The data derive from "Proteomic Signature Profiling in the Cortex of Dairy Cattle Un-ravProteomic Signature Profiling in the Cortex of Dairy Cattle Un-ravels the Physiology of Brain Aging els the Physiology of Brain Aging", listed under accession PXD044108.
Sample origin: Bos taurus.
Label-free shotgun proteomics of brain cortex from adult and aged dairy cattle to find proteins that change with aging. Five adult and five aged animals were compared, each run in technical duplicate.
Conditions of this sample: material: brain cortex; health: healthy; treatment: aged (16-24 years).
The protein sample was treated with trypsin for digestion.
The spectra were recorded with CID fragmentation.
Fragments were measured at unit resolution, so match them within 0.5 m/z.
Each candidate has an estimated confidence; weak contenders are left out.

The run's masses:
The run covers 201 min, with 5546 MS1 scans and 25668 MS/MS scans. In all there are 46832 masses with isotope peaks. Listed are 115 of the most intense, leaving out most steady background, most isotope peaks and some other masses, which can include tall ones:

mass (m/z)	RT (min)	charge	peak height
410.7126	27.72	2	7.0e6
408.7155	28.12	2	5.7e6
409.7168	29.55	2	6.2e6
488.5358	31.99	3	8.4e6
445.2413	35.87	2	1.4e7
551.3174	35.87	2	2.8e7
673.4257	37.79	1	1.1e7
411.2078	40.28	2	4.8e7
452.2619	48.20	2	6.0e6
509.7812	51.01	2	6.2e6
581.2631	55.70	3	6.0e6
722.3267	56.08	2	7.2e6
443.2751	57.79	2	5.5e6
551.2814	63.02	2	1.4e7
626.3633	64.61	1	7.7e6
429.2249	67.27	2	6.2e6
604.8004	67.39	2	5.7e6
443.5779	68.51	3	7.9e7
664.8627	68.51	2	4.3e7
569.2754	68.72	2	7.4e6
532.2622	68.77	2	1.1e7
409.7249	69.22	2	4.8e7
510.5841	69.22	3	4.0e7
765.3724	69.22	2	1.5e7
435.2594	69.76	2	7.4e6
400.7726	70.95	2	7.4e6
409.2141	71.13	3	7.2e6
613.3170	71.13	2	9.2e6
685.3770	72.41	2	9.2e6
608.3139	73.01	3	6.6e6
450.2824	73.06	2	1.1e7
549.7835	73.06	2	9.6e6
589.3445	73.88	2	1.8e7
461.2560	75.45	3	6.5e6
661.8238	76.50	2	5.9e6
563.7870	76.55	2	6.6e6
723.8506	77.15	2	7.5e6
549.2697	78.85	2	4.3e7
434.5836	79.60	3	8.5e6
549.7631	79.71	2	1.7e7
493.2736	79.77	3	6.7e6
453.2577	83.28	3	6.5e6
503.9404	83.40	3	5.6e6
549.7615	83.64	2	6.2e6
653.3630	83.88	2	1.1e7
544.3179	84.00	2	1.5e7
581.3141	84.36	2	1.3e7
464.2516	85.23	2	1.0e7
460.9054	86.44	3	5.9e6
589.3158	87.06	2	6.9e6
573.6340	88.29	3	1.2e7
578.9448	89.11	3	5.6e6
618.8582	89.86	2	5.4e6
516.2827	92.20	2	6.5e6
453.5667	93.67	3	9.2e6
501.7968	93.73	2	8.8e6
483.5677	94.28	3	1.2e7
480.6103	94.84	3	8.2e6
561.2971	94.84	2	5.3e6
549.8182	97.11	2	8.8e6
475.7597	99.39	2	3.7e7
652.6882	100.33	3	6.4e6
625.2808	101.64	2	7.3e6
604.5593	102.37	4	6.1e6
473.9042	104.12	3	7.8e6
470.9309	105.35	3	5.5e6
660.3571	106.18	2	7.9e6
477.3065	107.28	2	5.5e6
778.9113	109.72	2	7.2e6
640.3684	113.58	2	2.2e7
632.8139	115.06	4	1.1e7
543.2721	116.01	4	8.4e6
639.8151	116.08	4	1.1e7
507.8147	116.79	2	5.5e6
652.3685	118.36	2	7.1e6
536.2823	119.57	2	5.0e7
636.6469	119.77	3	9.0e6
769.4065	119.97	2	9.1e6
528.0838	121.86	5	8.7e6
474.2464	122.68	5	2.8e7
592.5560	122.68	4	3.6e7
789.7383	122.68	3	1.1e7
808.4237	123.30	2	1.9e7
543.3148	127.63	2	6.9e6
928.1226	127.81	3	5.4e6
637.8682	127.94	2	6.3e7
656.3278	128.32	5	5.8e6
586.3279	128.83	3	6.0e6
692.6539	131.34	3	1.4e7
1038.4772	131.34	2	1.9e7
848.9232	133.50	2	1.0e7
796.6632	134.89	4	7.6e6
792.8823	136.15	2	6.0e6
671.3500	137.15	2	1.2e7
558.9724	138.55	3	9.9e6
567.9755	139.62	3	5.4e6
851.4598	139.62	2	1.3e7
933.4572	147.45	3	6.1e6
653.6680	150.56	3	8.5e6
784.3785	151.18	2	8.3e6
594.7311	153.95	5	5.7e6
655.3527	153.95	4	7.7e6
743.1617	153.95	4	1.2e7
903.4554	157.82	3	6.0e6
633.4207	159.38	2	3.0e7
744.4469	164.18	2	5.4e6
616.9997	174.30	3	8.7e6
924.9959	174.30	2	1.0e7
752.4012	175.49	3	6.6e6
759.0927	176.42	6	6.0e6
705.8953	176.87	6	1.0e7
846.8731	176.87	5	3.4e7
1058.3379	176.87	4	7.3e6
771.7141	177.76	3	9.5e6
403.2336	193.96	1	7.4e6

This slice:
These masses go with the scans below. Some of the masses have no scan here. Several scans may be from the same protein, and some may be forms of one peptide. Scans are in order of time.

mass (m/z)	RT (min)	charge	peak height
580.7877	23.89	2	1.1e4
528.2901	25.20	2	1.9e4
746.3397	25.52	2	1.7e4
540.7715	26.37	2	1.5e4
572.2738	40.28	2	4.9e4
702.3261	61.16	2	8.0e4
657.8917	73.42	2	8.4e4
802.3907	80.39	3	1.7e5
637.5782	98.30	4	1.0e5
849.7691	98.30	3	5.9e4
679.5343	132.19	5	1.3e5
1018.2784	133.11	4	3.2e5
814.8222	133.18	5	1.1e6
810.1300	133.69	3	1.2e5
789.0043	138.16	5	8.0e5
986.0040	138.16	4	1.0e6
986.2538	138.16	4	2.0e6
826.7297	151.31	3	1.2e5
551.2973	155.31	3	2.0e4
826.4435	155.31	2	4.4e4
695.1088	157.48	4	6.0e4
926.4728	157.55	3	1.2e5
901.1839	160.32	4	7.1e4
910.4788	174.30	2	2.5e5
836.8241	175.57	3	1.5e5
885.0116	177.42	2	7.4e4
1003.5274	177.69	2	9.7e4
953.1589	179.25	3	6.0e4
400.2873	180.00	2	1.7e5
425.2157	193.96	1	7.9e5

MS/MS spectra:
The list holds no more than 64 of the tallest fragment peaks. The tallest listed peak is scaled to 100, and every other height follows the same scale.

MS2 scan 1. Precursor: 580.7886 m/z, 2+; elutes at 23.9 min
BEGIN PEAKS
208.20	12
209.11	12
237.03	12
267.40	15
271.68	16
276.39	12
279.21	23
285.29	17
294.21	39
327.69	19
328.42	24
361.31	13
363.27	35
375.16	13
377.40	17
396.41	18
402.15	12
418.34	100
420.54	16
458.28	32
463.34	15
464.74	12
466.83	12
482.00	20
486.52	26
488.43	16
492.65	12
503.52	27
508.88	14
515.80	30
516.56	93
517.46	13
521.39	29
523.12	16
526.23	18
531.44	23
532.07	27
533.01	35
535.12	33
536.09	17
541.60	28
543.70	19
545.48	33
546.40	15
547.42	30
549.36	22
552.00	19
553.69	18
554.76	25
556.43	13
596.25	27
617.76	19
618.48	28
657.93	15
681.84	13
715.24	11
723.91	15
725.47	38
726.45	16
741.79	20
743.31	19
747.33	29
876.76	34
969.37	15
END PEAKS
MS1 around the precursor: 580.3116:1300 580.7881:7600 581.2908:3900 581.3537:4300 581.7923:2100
Call: QREEAEAATR
Est. probability: 99%
Alternatives: none close
What each peak is: y2 at 276.39; b2 at 285.29; b3-H2O at 396.41; y4 at 418.34; y5 at 547.42; y6 at 618.48; b6-H2O at 725.47; y7 at 747.33

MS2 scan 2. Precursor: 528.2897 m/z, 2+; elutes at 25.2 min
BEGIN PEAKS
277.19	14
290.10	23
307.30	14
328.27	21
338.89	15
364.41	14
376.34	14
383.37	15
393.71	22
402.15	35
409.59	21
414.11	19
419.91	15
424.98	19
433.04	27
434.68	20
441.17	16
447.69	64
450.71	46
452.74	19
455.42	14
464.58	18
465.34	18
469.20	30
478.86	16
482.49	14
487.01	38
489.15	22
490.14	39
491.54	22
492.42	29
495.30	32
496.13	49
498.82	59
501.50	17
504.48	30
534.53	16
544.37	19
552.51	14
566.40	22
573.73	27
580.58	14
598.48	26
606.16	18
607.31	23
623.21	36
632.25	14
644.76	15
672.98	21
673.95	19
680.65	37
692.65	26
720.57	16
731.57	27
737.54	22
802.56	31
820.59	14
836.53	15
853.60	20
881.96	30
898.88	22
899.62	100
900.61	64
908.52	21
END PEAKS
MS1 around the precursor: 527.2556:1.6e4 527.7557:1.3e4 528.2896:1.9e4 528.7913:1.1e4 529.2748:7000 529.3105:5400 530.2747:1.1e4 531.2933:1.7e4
Call: RPAVQAGGGSR
Est. probability: 99%
Alternatives: none close
What each peak is: b3-H2O at 307.30; y4 at 376.34; y9(2+) at 402.15; y10(2+) at 450.71; y6 at 504.48; b5-H2O at 534.53; b5 at 552.51; y7 at 632.25; b7 at 680.65; b8-NH3 at 720.57; y8 at 731.57; b8 at 737.54; y9 at 802.56; y10 at 899.62; y10 iso1 at 900.61

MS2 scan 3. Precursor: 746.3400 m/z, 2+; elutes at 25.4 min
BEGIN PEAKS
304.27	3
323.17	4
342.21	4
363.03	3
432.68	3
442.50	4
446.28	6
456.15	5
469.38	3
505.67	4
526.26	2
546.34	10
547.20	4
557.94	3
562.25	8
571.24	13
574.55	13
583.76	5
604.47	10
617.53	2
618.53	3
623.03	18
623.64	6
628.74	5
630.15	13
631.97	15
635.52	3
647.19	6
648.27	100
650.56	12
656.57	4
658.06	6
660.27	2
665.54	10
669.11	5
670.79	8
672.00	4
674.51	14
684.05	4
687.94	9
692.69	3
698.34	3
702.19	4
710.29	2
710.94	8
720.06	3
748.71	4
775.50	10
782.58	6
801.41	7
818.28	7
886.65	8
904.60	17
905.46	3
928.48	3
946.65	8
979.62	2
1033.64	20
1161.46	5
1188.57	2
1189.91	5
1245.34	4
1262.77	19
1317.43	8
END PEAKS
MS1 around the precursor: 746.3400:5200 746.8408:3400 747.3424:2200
Call: TQTQEETQNQER
Est. probability: 99%
Alternatives: none close
What each peak is: y2 at 304.27; b4-NH3 at 442.50; y4 at 546.34; y4 iso1 at 547.20; y10-H2O(2+) at 623.03; y10(2+) at 631.97; y5-H2O at 656.57; y5 at 674.51; y6 at 775.50; b7-NH3 at 801.41; y7-H2O at 886.65; y7 at 904.60; y7 iso1 at 905.46; b8-H2O at 928.48; b8 at 946.65; y8 at 1033.64; b10 at 1188.57; y10 at 1262.77

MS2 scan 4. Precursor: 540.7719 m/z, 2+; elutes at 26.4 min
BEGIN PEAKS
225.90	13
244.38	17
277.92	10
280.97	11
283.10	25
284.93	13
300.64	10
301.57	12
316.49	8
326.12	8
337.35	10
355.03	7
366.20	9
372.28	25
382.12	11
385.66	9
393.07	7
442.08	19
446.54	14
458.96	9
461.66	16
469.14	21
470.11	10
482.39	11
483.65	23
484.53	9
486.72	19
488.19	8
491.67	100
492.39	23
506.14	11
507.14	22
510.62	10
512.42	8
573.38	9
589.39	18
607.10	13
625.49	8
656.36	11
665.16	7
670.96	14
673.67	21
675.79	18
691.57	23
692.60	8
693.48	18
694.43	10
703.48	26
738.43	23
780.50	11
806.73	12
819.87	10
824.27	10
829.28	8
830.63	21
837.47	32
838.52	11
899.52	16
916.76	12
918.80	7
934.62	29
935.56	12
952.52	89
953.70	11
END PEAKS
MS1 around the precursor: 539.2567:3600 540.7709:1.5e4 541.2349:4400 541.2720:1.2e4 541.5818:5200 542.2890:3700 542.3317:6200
Call: KDGSYGTPQK
Est. probability: 99%
Alternatives: none close
What each peak is: y3 at 372.28; y6 at 693.48; y6 iso1 at 694.43; y7 at 780.50; y8 at 837.47; y8 iso1 at 838.52; y9 at 952.52; y9 iso1 at 953.70

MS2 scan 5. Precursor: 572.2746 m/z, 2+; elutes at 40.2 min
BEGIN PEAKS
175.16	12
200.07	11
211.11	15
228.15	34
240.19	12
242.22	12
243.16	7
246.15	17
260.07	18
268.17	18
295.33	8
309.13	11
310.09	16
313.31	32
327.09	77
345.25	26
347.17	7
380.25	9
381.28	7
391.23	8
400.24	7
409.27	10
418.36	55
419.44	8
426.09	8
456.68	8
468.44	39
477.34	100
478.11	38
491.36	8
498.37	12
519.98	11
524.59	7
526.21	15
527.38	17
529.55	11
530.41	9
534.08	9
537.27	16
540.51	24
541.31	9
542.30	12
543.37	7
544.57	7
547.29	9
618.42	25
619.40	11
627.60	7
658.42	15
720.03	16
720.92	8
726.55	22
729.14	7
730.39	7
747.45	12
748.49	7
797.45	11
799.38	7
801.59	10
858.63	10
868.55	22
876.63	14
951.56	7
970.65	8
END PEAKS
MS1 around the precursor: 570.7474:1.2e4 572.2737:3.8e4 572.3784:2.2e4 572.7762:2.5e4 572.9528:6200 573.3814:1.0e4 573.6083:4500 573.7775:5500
Against scan 1, the neutral mass is about 17.03 Da lighter. The peaks in common include that scan's y4, y5, y6 and y7. Shifted by that mass: that scan's b2 to 268.17.
Call: [Gln->pyro-Glu]-QREEAEAATR
Est. probability: 99%
Alternatives: none close
What each peak is: y1 at 175.16; a2 at 240.19; b2 at 268.17; y6(2+) at 310.09; y3 at 347.17; b3-NH3 at 380.25; y4-H2O at 400.24; y4 at 418.36; y4 iso1 at 419.44; a4 at 498.37; b4 at 526.21; y5 at 547.29; y6 at 618.42; y6 iso1 at 619.40; b6 at 726.55; y7-NH3 at 730.39; y7 at 747.45; y7 iso1 at 748.49; b7 at 797.45; b8 at 868.55; y8 at 876.63; b9-H2O at 951.56

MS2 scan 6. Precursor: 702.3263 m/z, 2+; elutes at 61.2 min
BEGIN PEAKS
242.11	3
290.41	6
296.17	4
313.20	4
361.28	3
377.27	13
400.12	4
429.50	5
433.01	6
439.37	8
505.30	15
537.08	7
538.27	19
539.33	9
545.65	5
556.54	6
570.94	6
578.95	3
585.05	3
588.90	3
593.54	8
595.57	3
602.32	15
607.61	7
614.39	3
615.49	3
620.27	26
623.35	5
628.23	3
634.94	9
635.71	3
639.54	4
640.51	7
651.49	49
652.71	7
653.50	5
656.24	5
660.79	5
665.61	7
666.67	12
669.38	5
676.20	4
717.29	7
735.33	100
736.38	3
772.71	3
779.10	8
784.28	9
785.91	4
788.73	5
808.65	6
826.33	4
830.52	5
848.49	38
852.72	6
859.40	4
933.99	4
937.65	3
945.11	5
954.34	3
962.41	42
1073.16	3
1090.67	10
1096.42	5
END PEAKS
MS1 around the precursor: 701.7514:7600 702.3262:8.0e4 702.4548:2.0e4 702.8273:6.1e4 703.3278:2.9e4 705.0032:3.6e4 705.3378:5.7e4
Call: EALQNIN[Deamidated]DQSDR
Est. probability: 99%
Alternatives: none close
What each peak is: b3-H2O at 296.17; y3 at 377.27; y4 at 505.30; b5-H2O at 538.27; y5-H2O or y10(2+) at 602.32; y5 at 620.27; b6-H2O at 651.49; b6 at 669.38; y6-H2O at 717.29; y6 at 735.33; y6 iso1 at 736.38; b7 at 784.28; y7 at 848.49; y8 at 962.41; y9 at 1090.67

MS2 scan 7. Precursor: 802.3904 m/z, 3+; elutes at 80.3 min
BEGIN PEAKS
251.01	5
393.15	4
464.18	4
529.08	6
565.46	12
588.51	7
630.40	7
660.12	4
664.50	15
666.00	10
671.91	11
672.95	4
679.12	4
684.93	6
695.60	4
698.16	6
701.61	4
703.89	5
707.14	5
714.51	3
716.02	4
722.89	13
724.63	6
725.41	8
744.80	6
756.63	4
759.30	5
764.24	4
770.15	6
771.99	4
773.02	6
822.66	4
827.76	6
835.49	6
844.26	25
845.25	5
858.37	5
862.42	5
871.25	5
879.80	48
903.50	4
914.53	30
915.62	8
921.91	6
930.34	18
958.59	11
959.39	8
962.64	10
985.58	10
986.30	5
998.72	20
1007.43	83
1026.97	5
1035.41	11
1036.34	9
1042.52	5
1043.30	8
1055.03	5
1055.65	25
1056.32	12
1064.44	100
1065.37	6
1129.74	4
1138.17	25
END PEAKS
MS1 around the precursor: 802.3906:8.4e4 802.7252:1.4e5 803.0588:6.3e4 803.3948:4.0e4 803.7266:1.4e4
Call: MFGGPGTASRPSSTR[Deamidated]SYVTTSTR
Est. probability: 70%
Alternatives: MFGGPGTASR[Deamidated]PSSTRSYVTTSTR (confidence 20%)
Too few site-determining ions to place the modification firmly.
What each peak is for the leading candidate: b4 at 393.15; y5 at 565.46; y6 at 664.50; y19(3+) at 671.91; y15(2+) at 844.26; y16(2+) at 879.80; y8 at 914.53; y8 iso1 at 915.62; y17(2+) at 930.34; y18(2+) at 958.59; b10 at 962.64; y19(2+) at 1007.43; y20(2+) at 1035.41; y21(2+) at 1064.44

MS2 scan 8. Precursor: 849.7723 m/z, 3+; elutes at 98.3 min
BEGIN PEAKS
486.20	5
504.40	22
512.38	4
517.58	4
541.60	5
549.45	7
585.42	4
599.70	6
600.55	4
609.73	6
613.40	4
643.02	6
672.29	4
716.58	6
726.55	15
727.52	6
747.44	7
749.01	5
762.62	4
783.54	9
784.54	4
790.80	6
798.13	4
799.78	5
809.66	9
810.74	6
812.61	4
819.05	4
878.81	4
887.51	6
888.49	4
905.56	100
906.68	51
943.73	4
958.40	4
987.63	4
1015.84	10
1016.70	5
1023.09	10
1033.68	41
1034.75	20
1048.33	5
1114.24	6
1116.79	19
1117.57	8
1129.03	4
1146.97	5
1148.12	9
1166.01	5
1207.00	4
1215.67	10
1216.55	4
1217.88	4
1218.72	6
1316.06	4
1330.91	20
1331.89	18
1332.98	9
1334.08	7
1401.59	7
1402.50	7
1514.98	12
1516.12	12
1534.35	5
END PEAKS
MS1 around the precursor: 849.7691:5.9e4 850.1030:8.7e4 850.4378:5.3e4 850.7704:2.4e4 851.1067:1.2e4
Call: RQVQTLTC[Carbamidomethyl]EVDALKGTNESLER
Est. probability: 99%
Alternatives: none close
What each peak is: y4 at 504.40; b4 at 512.38; y11(2+) at 609.73; b5 at 613.40; b6 at 726.55; b6 iso1 at 727.52; y6 at 747.44; b7-H2O at 809.66; y8-H2O at 887.51; y8 at 905.56; y8 iso1 at 906.68; b8 at 987.63; y9 at 1033.68; y9 iso1 at 1034.75; b9 at 1116.79; b10 at 1215.67; b10 iso1 at 1216.55; y11 at 1217.88; b11 at 1330.91; b11 iso1 at 1331.89; b13 at 1514.98; b13 iso1 at 1516.12

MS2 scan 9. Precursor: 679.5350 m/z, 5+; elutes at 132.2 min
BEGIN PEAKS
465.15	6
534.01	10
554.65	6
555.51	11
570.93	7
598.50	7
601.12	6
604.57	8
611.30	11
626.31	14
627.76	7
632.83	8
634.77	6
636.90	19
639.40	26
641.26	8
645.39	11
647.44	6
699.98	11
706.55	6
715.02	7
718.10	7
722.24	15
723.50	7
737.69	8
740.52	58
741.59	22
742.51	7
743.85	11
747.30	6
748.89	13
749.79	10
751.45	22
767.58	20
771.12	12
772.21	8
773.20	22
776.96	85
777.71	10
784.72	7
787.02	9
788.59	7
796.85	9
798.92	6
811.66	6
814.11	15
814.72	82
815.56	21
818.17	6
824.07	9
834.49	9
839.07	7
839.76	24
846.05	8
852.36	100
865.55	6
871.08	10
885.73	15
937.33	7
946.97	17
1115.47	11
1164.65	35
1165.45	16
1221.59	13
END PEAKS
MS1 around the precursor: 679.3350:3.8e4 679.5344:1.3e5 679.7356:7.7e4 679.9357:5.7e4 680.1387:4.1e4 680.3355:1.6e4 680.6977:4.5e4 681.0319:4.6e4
Call: FHEFHSPALEDADFDNKPMVLLVGQYSTGK picked at isotope +1
Est. probability: 55%
Alternatives: FHEFHSPALEDADFDN[Deamidated]KPMVLLVGQYSTGK (confidence 25%)
Either deamidation, or the instrument picked a heavier isotope.
What each peak is for the leading candidate: y5 at 555.51; b10(2+) at 598.50; y7-NH3 at 723.50; y7 at 740.52; y7 iso1 at 741.59; b13(2+) at 748.89; y15(2+) at 818.17; y8 at 839.76; b22(3+) at 852.36; b15-H2O(2+) at 871.08; b16(2+) at 937.33; b19(2+) at 1115.47

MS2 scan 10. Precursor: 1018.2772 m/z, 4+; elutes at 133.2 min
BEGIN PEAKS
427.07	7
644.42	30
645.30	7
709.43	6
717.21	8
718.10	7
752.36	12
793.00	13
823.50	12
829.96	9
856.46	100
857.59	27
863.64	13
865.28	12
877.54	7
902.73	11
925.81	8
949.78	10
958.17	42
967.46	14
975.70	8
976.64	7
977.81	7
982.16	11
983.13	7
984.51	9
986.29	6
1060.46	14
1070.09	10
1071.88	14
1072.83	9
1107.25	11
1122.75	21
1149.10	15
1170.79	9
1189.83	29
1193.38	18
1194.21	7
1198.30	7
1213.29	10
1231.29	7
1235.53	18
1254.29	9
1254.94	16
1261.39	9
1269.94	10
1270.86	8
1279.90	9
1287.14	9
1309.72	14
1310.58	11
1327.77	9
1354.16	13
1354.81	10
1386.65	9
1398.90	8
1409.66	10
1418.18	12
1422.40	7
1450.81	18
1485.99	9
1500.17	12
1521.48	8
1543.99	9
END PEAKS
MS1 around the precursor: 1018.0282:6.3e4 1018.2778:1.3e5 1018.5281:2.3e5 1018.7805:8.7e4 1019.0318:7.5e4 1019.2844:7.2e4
Call: KLHDEEIQELQAQIQ[Deamidated]EQHVQIDMDVSKPDLTAALR
Est. probability: 30%
Alternatives: KLHDEEIQELQAQIQEQHVQ[Deamidated]IDMDVSKPDLTAALR (confidence 20%); KLHDEEIQELQAQ[Deamidated]IQEQHVQIDMDVSKPDLTAALR (confidence 20%); KLHDEEIQELQAQIQEQ[Deamidated]HVQIDMDVSKPDLTAALR (confidence 10%)
Too few site-determining ions to place the modification firmly.
What each peak is for the leading candidate: y6 at 644.42; y6 iso1 at 645.30; b6 at 752.36; y8 at 856.46; y8 iso1 at 857.59; b7 at 865.28; y9 at 984.51; y29(3+) at 1107.25; y11 at 1170.79; y21(2+) at 1198.30; y32(3+) at 1231.29; b10 at 1235.53; y22(2+) at 1254.94; b22(2+) at 1327.77; y24(2+) at 1354.16; y25(2+) at 1418.18; b24(2+) at 1450.81; b25(2+) at 1500.17; b26(2+) at 1543.99

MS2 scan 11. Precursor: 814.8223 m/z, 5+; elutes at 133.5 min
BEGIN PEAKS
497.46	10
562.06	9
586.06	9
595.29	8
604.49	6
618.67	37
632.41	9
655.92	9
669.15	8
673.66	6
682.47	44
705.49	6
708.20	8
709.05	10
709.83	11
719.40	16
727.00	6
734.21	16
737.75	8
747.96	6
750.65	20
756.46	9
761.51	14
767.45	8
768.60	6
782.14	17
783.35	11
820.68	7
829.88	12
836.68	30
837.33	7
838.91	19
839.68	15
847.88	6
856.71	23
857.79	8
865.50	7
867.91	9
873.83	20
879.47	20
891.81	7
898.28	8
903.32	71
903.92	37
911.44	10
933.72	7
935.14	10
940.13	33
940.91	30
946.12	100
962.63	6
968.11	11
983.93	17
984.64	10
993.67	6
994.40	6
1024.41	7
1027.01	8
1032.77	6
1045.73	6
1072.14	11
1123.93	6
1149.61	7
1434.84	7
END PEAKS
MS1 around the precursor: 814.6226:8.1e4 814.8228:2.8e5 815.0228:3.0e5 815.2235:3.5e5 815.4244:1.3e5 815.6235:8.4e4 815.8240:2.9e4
Call: KLHDEEIQELQAQIQEQHVQIDMDVSKPDLTAALR picked at isotope +1
Est. probability: 35%
Alternatives: KLHDEEIQELQAQ[Deamidated]IQEQHVQIDMDVSKPDLTAALR (confidence 20%); KLHDEEIQ[Deamidated]ELQAQIQEQHVQIDMDVSKPDLTAALR (confidence 15%); KLHDEEIQELQ[Deamidated]AQIQEQHVQIDMDVSKPDLTAALR (confidence 5%)
What each peak is for the leading candidate: b8(2+) at 497.46; b9(2+) at 562.06; y11(2+) at 586.06; a5 at 595.29; b10(2+) at 618.67; b11(2+) at 682.47; y13(2+) or b12-H2O(2+) at 709.05; b6-H2O at 734.21; b13(2+) at 782.14; y22(3+) at 836.68; b14(2+) at 838.91; y8 at 856.71; y8 iso1 at 857.79; b7 at 865.50; y9 at 984.64; b8 at 993.67; b27(3+) at 1072.14; b12 at 1434.84

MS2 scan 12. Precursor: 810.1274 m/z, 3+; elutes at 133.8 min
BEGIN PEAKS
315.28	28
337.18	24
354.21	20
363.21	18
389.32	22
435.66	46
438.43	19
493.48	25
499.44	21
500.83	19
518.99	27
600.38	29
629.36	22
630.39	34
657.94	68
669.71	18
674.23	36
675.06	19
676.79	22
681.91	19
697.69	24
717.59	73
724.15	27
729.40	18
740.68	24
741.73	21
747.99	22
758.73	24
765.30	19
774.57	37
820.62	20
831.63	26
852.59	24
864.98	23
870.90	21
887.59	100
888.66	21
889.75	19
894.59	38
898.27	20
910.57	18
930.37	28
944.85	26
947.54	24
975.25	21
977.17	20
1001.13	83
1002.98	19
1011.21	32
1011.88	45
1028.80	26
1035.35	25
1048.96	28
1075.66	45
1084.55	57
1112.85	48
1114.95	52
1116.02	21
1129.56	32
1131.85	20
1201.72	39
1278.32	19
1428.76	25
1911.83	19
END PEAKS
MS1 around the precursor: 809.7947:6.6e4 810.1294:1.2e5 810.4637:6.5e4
Call: FLEQQNKILLAELEQLKGQGK picked at isotope +1
Est. probability: 40%
Alternatives: FLEQ[Deamidated]QNKILLAELEQLKGQGK (confidence 5%); FLEQQN[Deamidated]KILLAELEQLKGQGK (confidence 5%)
What each peak is for the leading candidate: y4 at 389.32; y5-H2O at 499.44; y9(2+) at 500.83; b5-NH3 at 629.36; y6 at 630.39; y8 at 887.59; y8 iso1 at 888.66; b18(2+) at 1048.96; y19(2+) at 1084.55; b19(2+) at 1112.85; y10 at 1129.56

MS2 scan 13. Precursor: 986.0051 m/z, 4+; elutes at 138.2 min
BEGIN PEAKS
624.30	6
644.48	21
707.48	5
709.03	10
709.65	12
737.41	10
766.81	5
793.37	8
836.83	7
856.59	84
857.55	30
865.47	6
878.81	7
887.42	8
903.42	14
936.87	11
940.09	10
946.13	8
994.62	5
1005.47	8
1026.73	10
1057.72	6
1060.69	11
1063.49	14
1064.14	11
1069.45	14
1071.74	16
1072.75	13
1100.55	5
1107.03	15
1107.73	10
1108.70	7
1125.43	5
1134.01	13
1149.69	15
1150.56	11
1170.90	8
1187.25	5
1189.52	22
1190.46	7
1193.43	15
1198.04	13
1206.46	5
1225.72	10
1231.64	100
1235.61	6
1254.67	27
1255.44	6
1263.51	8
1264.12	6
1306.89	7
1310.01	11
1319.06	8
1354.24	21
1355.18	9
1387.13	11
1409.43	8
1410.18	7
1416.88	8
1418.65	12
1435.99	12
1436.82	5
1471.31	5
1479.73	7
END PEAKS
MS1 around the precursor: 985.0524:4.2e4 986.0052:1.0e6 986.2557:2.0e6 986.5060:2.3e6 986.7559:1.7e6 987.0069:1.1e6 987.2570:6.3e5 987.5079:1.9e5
Call: LHDEEIQELQAQIQEQHVQIDMDVSKPDLTAALR
Est. probability: 99%
Alternatives: none close
What each peak is: b5 at 624.30; y6 at 644.48; y13(2+) or b12-H2O(2+) at 709.03; b6 at 737.41; y8 at 856.59; y8 iso1 at 857.55; b7 at 865.47; y17(2+) at 936.87; b8 at 994.62; y18(2+) at 1005.47; y10 at 1071.74; y10 iso1 at 1072.75; b9 at 1107.73; b9 iso1 at 1108.70; y20(2+) at 1134.01; y11 at 1170.90; y21(2+) at 1198.04; b10 at 1235.61; b21(2+) at 1263.51; b11 at 1306.89; y13 at 1416.88; b24(2+) at 1435.99

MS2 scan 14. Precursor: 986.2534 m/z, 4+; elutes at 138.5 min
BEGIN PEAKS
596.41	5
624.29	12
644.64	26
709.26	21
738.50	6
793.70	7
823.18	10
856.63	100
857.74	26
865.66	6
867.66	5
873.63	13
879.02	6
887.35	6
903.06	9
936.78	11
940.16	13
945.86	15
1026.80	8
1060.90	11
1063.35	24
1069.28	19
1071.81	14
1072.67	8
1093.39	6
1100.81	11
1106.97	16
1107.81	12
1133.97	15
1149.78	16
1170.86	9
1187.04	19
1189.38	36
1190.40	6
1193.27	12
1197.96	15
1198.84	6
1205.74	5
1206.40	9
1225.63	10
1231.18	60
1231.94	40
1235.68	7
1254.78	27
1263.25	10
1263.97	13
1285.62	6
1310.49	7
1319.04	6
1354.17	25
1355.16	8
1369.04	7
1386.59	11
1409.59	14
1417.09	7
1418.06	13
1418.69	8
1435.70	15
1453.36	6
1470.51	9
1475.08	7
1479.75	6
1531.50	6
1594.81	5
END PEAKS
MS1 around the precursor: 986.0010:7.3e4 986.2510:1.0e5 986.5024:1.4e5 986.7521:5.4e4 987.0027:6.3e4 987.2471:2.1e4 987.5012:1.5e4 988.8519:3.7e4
Against scan 13, this peptide measures about 0.99 Da heavier. Recurring here: scan 13's b7, b10, b21(2+), y6, y8, y10, y11 and y13.
Call: LHDEEIQELQAQIQEQHVQ[Deamidated]IDMDVSKPDLTAALR
Est. probability: 55%
Alternatives: LHDEEIQELQAQIQEQ[Deamidated]HVQIDMDVSKPDLTAALR (confidence 20%); LHDEEIQELQAQIQEQHVQIDMDVSKPDLTAALR picked at isotope +1 (confidence 5%); LHDEEIQELQAQIQ[Deamidated]EQHVQIDMDVSKPDLTAALR (confidence 5%)
What each peak is for the leading candidate: a5 at 596.41; b5 at 624.29; y6 at 644.64; y13(2+) or b12-H2O(2+) at 709.26; y15(2+) at 823.18; y8 at 856.63; y8 iso1 at 857.74; b7 at 865.66; b15(2+) at 903.06; y19-H2O(2+) at 1060.90; y10 at 1071.81; y10 iso1 at 1072.67; b19(2+) at 1149.78; y11 at 1170.86; y21-H2O(2+) or b31-H2O(3+) at 1189.38; y31(3+) at 1193.27; b20(2+) at 1206.40; b10 at 1235.68; y22(2+) or b21-H2O(2+) at 1254.78; b21(2+) at 1263.97; y23(2+) at 1319.04; y24(2+) at 1354.17; b23(2+) at 1386.59; y25-H2O(2+) at 1409.59; y13 at 1417.09; y25(2+) at 1418.69; y26(2+) at 1475.08; b25(2+) at 1479.75

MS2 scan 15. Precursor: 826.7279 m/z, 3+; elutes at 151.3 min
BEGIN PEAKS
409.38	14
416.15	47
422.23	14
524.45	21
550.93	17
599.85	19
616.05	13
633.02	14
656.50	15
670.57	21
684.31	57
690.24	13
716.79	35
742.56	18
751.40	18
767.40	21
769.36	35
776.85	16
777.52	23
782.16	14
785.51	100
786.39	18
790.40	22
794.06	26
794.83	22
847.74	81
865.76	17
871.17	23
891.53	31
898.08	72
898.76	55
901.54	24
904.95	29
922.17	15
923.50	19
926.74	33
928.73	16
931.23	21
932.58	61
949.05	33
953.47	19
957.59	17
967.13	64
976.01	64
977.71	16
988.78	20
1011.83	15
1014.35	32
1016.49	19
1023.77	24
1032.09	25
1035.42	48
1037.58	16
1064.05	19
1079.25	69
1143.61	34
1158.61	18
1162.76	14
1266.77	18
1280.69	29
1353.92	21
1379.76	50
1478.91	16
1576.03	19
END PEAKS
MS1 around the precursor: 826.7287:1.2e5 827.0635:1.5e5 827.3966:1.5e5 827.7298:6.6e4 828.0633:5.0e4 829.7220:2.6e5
Call: [Acetyl]-MELLSTPHSIEVSNITC[Carbamidomethyl]DSFR
Est. probability: 99%
Alternatives: none close
What each peak is: y3 at 409.38; b3 at 416.15; y4 at 524.45; y10(2+) at 599.85; y5 at 684.31; b12(2+) at 690.24; y6-H2O at 767.40; y20(3+) at 769.36; b14-H2O(2+) at 782.16; y6 at 785.51; y6 iso1 at 786.39; b15(2+) at 847.74; b16(2+) at 898.08; y18(2+) at 1032.09; b18(2+) at 1035.42; b19(2+) at 1079.25; b20-H2O(2+) at 1143.61; b11 at 1280.69; b12 at 1379.76

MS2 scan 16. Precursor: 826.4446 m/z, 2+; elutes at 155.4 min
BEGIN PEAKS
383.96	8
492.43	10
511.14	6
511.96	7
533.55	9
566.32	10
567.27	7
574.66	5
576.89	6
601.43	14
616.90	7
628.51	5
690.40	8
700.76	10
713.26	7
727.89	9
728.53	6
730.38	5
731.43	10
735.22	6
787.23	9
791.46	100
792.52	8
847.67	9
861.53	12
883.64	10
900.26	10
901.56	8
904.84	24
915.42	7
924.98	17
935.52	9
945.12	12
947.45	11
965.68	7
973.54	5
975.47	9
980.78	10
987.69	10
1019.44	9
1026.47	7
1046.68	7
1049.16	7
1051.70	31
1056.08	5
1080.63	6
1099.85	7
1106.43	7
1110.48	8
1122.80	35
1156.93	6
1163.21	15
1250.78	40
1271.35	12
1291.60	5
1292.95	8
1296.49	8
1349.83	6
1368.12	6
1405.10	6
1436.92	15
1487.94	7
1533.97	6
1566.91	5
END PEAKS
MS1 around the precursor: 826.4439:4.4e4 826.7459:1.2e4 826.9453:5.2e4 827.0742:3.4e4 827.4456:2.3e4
Call: TNSVQAFLGLEMLTK
Est. probability: 99%
Alternatives: none close
What each peak is: y4 at 492.43; b6 at 601.43; b7-H2O at 730.38; b7-NH3 at 731.43; y7 at 791.46; y7 iso1 at 792.52; b8 at 861.53; b9-NH3 at 901.56; y8 at 904.84; y9 at 1051.70; y10 at 1122.80; y11 at 1250.78; y12 at 1349.83; y13 at 1436.92; b14-H2O at 1487.94; y14-NH3 at 1533.97

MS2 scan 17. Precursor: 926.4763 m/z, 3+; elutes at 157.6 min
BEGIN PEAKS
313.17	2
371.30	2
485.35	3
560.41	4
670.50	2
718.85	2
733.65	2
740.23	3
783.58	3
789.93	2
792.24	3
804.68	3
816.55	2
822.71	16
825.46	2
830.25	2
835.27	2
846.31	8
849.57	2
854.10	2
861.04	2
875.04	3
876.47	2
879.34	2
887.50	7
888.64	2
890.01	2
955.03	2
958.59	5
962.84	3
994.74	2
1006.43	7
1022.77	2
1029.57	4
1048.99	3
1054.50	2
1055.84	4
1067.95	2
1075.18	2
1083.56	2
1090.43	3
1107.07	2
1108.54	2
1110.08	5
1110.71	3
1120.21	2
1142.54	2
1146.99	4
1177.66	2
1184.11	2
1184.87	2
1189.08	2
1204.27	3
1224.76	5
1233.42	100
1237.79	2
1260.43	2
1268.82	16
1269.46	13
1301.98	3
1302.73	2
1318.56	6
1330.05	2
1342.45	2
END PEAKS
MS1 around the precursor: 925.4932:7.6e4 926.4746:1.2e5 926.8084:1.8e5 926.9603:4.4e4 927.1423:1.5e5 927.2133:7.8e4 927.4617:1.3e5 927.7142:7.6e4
Call: AAVAPEEVSEVIFGHVLAAGC[Carbamidomethyl]GQNPVR
Est. probability: 99%
Alternatives: none close
What each peak is: y3 at 371.30; y4 at 485.35; y6 at 670.50; y15(2+) at 792.24; y23(3+) at 822.71; y24(3+) at 846.31; b17(2+) at 875.04; y8 at 887.50; y8 iso1 at 888.64; y9 at 958.59; y18(2+) at 962.84; y10 at 1029.57; y20(2+) at 1055.84; y21(2+) at 1120.21; y11 at 1142.54; b12-H2O at 1177.66; y22(2+) at 1184.87; b24(2+) at 1204.27; y23(2+) at 1233.42; y24(2+) at 1268.82; y25(2+) at 1318.56

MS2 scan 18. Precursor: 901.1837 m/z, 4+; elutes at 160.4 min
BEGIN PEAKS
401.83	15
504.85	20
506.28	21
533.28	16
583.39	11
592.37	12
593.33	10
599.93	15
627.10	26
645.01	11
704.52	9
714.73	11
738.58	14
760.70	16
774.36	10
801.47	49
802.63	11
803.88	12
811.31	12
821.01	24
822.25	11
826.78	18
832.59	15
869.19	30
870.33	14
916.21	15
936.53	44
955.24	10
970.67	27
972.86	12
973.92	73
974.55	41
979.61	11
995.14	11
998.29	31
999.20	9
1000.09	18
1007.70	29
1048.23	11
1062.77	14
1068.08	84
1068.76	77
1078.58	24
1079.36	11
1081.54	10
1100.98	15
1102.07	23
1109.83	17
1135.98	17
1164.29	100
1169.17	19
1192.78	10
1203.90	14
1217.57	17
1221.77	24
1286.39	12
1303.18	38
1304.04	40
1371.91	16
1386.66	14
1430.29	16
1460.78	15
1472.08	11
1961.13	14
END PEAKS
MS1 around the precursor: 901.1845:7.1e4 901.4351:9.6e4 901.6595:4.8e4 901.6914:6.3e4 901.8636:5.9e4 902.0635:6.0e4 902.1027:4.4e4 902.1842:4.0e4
Call: IGETPLADSILC[Carbamidomethyl]DGLTDAFHNYHMGITAENVAR
Est. probability: 90%
Alternatives: none close
What each peak is: a6 at 583.39; y11(2+) at 599.93; y13(2+) at 738.58; y23(3+) at 869.19; y16(2+) at 916.21; y17(2+) at 973.92; y26(3+) at 974.55; b10-H2O at 979.61; y27(3+) at 998.29; y29(3+) at 1068.08; y23(2+) at 1303.18; y26(2+) at 1460.78; b27(2+) at 1472.08

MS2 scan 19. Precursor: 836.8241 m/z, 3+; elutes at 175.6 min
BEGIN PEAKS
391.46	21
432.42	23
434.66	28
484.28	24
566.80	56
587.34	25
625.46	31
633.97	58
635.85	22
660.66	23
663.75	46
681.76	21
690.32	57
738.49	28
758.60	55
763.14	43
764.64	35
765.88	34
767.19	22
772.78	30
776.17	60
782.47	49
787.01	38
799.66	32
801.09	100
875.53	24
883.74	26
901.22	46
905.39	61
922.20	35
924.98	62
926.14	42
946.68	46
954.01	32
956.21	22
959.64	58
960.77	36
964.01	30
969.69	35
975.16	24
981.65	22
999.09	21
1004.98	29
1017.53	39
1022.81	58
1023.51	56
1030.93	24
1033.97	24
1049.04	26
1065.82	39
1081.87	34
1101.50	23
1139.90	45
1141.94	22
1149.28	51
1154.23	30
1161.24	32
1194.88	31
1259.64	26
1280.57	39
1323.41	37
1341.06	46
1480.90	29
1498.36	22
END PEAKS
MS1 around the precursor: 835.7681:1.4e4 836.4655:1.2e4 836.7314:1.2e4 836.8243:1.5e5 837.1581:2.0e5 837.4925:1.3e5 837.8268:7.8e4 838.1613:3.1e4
Call: ALGTALGRPAFIPLPSAVVQAVFGR
Est. probability: 90%
Alternatives: none close
What each peak is: b14(2+) at 690.32; b15(2+) at 738.49; y7-H2O at 758.60; y15(2+) at 801.09; y8 at 875.53; y9 at 946.68; b22(2+) at 1065.82; y13 at 1341.06

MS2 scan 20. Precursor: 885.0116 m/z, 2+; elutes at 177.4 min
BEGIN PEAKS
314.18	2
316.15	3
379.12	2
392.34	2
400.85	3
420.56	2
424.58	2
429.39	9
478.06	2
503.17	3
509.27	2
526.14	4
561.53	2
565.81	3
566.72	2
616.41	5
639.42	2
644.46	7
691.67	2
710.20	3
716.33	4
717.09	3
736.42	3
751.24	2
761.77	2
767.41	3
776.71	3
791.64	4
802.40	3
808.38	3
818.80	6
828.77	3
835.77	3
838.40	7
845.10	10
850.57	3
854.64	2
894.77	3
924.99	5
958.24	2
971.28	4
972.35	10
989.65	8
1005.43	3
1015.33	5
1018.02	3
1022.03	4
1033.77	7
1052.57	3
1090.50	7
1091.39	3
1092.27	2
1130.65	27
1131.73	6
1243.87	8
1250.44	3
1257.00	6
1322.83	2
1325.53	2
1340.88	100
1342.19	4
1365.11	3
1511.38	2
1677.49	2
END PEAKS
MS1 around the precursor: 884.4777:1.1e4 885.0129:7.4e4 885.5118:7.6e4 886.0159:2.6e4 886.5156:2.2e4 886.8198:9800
Call: PAFIPLPSAVVQAVFGR
Est. probability: 99%
Alternatives: none close
What each peak is: b3 at 316.15; y3 at 379.12; b4 at 429.39; b6 at 639.42; b7 at 736.42; y7 at 776.71; b9 at 894.77; y10 at 1033.77; y11 at 1130.65; y11 iso1 at 1131.73; y12 at 1243.87; y13-H2O at 1322.83; y13 at 1340.88

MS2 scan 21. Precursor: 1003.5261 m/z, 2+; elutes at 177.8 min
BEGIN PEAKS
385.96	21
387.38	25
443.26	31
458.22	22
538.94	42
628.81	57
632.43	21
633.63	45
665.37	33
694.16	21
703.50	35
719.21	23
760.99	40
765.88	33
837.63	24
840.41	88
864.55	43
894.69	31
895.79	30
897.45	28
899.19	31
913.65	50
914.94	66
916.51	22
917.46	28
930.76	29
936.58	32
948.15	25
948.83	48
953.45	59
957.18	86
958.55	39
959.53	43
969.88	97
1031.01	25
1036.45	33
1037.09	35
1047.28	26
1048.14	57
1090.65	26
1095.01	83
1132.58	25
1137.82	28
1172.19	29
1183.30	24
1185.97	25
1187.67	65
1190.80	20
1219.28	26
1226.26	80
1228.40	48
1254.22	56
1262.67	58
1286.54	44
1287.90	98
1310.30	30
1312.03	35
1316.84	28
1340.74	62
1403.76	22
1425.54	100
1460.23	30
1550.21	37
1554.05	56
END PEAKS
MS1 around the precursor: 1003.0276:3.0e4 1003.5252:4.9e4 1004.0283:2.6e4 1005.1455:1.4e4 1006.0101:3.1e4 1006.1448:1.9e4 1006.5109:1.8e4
Call: no peptide assigned

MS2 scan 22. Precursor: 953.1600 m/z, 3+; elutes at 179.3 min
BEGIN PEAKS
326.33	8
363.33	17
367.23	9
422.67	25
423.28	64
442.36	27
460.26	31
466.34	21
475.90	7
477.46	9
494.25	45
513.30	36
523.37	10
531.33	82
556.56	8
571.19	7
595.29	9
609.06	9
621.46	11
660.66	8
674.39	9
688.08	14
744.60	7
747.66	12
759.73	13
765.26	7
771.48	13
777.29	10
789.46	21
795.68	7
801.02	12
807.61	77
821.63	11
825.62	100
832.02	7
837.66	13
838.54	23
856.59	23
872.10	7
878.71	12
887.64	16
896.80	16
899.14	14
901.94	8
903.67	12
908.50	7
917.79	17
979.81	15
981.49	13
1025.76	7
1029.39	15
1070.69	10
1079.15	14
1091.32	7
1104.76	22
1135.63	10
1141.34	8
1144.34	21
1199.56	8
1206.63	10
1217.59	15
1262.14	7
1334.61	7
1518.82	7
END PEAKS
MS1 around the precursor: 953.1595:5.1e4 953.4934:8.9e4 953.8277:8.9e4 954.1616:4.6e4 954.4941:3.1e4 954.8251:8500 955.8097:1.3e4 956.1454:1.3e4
Call: ETLVQSLEGFLDC[Carbamidomethyl]SLVLPPLDAPSEK
Est. probability: 90%
Alternatives: none close
What each peak is: b3-H2O at 326.33; y3 at 363.33; y4-H2O at 442.36; y4 at 460.26; y9(2+) at 477.46; y5-H2O at 513.30; y5 at 531.33; b5 at 571.19; b7 at 771.48; y8 at 856.59; b16-H2O(2+) at 887.64; b16(2+) at 896.80; y18(2+) at 979.81; b10 at 1104.76; y21(2+) at 1144.34; b11 at 1217.59

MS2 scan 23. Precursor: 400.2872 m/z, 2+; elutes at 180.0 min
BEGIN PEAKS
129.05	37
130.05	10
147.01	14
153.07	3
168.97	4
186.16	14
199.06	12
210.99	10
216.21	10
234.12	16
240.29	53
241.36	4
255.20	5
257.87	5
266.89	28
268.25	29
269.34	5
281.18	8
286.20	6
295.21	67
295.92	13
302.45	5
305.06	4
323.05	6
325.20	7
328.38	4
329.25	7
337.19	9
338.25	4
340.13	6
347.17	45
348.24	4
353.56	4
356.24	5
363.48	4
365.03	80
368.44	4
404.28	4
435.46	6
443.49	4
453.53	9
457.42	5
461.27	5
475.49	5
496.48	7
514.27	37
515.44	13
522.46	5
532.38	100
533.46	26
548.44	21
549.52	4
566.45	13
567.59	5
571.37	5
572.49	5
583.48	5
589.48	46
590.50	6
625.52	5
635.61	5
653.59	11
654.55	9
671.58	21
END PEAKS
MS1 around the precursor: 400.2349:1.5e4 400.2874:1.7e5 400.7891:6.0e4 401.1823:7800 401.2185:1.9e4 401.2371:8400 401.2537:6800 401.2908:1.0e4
Call: unidentified

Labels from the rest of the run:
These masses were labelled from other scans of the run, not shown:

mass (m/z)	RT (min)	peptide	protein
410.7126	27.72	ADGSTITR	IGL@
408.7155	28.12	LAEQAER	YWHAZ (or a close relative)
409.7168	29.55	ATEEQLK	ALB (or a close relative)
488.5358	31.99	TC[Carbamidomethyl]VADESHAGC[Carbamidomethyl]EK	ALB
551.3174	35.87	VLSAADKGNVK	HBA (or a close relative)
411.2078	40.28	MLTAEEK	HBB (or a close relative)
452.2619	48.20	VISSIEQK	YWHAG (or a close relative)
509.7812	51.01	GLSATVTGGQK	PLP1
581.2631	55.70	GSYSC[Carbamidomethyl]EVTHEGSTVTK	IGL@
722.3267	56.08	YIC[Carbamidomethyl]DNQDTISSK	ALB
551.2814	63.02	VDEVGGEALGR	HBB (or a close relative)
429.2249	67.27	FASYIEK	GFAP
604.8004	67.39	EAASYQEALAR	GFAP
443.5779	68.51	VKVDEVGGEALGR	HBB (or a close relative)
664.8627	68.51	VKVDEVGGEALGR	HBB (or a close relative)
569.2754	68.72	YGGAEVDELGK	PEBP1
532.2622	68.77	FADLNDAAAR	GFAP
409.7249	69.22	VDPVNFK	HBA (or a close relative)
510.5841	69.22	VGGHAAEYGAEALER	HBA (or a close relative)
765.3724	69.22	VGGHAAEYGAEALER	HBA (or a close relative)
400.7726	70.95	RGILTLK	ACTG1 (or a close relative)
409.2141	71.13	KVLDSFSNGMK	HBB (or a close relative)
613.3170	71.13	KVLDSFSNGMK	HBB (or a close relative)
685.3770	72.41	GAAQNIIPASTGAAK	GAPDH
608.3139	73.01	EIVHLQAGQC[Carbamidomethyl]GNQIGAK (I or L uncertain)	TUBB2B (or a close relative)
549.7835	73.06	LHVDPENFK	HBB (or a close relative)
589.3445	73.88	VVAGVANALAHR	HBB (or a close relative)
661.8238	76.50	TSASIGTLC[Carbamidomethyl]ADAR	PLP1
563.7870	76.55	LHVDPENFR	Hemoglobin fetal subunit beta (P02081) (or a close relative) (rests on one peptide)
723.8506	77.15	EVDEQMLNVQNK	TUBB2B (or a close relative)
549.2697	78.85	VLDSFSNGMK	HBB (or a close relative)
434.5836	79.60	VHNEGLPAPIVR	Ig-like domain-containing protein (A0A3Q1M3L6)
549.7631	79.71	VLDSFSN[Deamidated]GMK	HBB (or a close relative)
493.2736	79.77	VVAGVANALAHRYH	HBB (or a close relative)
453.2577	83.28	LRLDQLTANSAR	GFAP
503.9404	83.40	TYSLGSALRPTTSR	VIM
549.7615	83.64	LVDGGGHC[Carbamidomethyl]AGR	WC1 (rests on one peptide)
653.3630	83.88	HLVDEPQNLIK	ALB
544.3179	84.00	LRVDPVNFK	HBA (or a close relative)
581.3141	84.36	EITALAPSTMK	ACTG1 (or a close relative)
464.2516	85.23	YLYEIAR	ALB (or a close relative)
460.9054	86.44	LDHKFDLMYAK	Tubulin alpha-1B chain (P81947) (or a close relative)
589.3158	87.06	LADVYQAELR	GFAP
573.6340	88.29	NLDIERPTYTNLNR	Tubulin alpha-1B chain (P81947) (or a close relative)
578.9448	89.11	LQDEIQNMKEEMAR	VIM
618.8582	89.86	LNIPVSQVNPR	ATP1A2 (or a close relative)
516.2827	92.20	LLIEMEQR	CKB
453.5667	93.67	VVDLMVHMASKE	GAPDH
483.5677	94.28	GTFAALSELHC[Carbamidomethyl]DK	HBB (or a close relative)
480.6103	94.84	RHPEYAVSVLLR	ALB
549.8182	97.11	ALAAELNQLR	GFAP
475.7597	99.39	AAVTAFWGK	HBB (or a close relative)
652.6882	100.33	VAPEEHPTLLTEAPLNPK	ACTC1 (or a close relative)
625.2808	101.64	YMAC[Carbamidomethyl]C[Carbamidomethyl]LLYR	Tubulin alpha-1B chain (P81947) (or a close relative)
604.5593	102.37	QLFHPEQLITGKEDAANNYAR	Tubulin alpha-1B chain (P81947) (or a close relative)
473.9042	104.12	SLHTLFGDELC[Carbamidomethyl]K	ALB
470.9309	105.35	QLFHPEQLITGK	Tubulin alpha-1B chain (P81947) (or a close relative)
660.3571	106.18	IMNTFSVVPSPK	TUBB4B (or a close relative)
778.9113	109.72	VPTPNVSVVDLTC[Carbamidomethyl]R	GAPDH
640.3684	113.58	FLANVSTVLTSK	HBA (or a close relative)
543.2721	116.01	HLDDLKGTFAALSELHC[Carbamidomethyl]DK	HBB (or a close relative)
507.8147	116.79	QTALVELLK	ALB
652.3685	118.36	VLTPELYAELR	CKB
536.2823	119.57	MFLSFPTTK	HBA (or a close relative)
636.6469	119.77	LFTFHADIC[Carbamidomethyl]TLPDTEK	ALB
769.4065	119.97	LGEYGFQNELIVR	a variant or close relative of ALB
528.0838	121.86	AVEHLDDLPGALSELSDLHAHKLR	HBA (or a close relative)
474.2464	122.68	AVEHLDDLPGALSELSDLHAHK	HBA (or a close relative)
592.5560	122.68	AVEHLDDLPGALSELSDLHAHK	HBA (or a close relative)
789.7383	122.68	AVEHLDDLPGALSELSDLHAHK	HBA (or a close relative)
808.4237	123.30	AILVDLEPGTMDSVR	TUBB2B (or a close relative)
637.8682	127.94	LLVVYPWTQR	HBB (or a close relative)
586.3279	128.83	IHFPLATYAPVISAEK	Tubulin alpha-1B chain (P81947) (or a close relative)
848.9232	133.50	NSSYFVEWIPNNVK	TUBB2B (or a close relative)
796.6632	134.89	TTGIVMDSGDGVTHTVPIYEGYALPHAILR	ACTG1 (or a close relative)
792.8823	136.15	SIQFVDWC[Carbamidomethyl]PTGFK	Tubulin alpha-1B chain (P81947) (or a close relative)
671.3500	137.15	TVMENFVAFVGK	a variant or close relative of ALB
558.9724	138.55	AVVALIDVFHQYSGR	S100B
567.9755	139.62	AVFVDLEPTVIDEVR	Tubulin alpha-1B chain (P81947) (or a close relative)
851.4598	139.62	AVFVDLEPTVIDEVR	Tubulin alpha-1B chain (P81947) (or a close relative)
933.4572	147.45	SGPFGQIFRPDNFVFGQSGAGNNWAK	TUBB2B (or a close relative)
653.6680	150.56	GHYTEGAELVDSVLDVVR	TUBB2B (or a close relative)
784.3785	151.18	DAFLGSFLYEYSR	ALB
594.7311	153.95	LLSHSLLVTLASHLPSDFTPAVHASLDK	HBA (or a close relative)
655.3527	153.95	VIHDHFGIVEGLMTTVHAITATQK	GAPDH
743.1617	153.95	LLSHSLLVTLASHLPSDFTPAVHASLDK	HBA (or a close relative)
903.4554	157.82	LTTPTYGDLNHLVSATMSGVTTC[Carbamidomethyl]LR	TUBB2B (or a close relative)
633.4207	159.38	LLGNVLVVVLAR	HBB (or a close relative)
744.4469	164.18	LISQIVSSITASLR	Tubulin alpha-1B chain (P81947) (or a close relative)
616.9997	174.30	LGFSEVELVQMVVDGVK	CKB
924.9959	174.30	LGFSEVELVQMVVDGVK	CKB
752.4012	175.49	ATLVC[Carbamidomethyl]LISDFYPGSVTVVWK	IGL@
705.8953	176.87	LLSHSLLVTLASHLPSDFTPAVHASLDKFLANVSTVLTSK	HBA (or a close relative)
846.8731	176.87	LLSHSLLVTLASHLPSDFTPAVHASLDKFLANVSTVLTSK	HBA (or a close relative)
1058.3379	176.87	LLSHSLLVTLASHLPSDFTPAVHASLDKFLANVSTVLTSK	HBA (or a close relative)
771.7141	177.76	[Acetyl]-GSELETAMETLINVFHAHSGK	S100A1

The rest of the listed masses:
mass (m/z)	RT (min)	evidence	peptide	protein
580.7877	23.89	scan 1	QREEAEAATR	NEFH
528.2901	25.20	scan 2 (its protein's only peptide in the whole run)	RPAVQAGGGSR	CENPV (rests on one peptide)
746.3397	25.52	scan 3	TQTQEETQNQER	AKAP12
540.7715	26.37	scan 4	KDGSYGTPQK	SLC44A2
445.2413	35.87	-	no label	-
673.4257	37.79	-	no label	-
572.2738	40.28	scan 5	[Gln->pyro-Glu]-QREEAEAATR	NEFH
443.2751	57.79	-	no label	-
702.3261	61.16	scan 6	EALQNIN[Deamidated]DQSDR	DPYSL2
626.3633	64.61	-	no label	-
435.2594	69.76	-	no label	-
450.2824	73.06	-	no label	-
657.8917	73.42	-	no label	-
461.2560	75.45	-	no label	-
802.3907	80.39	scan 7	MFGGPGTASRPSSTR[Deamidated]SYVTTSTR (site uncertain)	VIM
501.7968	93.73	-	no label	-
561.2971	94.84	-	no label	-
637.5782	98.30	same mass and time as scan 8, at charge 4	RQVQTLTC[Carbamidomethyl]EVDALKGTNESLER	VIM
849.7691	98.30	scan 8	RQVQTLTC[Carbamidomethyl]EVDALKGTNESLER	VIM
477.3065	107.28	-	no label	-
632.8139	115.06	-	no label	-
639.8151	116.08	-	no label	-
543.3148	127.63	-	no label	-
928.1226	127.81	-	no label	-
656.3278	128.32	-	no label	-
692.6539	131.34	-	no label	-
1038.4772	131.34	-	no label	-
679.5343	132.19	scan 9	FHEFHSPALEDADFDNKPMVLLVGQYSTGK picked at isotope +1 (uncertain)	EHD1, if the peptide is right
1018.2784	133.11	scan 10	KLHDEEIQELQAQIQ[Deamidated]EQHVQIDMDVSKPDLTAALR (only a guess)	VIM, if the peptide is right
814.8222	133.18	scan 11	KLHDEEIQELQAQIQEQHVQIDMDVSKPDLTAALR picked at isotope +1 (only a guess)	VIM, if the peptide is right
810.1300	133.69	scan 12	FLEQQNKILLAELEQLKGQGK picked at isotope +1 (only a guess)	VIM, if the peptide is right
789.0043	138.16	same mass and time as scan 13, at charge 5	LHDEEIQELQAQIQEQHVQIDMDVSKPDLTAALR	VIM
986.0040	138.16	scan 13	LHDEEIQELQAQIQEQHVQIDMDVSKPDLTAALR	VIM
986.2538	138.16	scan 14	LHDEEIQELQAQIQEQHVQ[Deamidated]IDMDVSKPDLTAALR (modification uncertain)	VIM
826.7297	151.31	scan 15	[Acetyl]-MELLSTPHSIEVSNITC[Carbamidomethyl]DSFR	PHYHIP
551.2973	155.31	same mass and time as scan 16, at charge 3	TNSVQAFLGLEMLTK	SYNJ1
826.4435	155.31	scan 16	TNSVQAFLGLEMLTK	SYNJ1
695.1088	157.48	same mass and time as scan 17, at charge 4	AAVAPEEVSEVIFGHVLAAGC[Carbamidomethyl]GQNPVR	ACAT2
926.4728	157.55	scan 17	AAVAPEEVSEVIFGHVLAAGC[Carbamidomethyl]GQNPVR	ACAT2
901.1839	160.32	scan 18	IGETPLADSILC[Carbamidomethyl]DGLTDAFHNYHMGITAENVAR	a variant or close relative of ACAT2
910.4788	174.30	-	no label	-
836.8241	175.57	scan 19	ALGTALGRPAFIPLPSAVVQAVFGR	SDR39U1
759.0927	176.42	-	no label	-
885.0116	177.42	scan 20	PAFIPLPSAVVQAVFGR	SDR39U1
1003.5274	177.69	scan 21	no label	-
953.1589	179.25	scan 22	ETLVQSLEGFLDC[Carbamidomethyl]SLVLPPLDAPSEK	SLC4A1
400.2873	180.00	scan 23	no label	-
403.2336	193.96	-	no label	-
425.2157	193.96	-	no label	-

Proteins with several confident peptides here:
- Scans 7, 8, 13 and 14: 3 peptides of Vimentin (VIM, P48616). These scans cover residues 14-36, 237-270 and 321-342 of its 466 residues. Scans 10, 11 and 12 may belong here too.
- Scans 17 and 18: 2 peptides of Acetyl-CoA acetyltransferase 2 (ACAT2, Q17QI3) or of its close relatives.
- Scans 19 and 20: 2 peptides of Epimerase family protein SDR39U1 (SDR39U1, Q17QH8). These scans cover residues 232-256 of its 294 residues.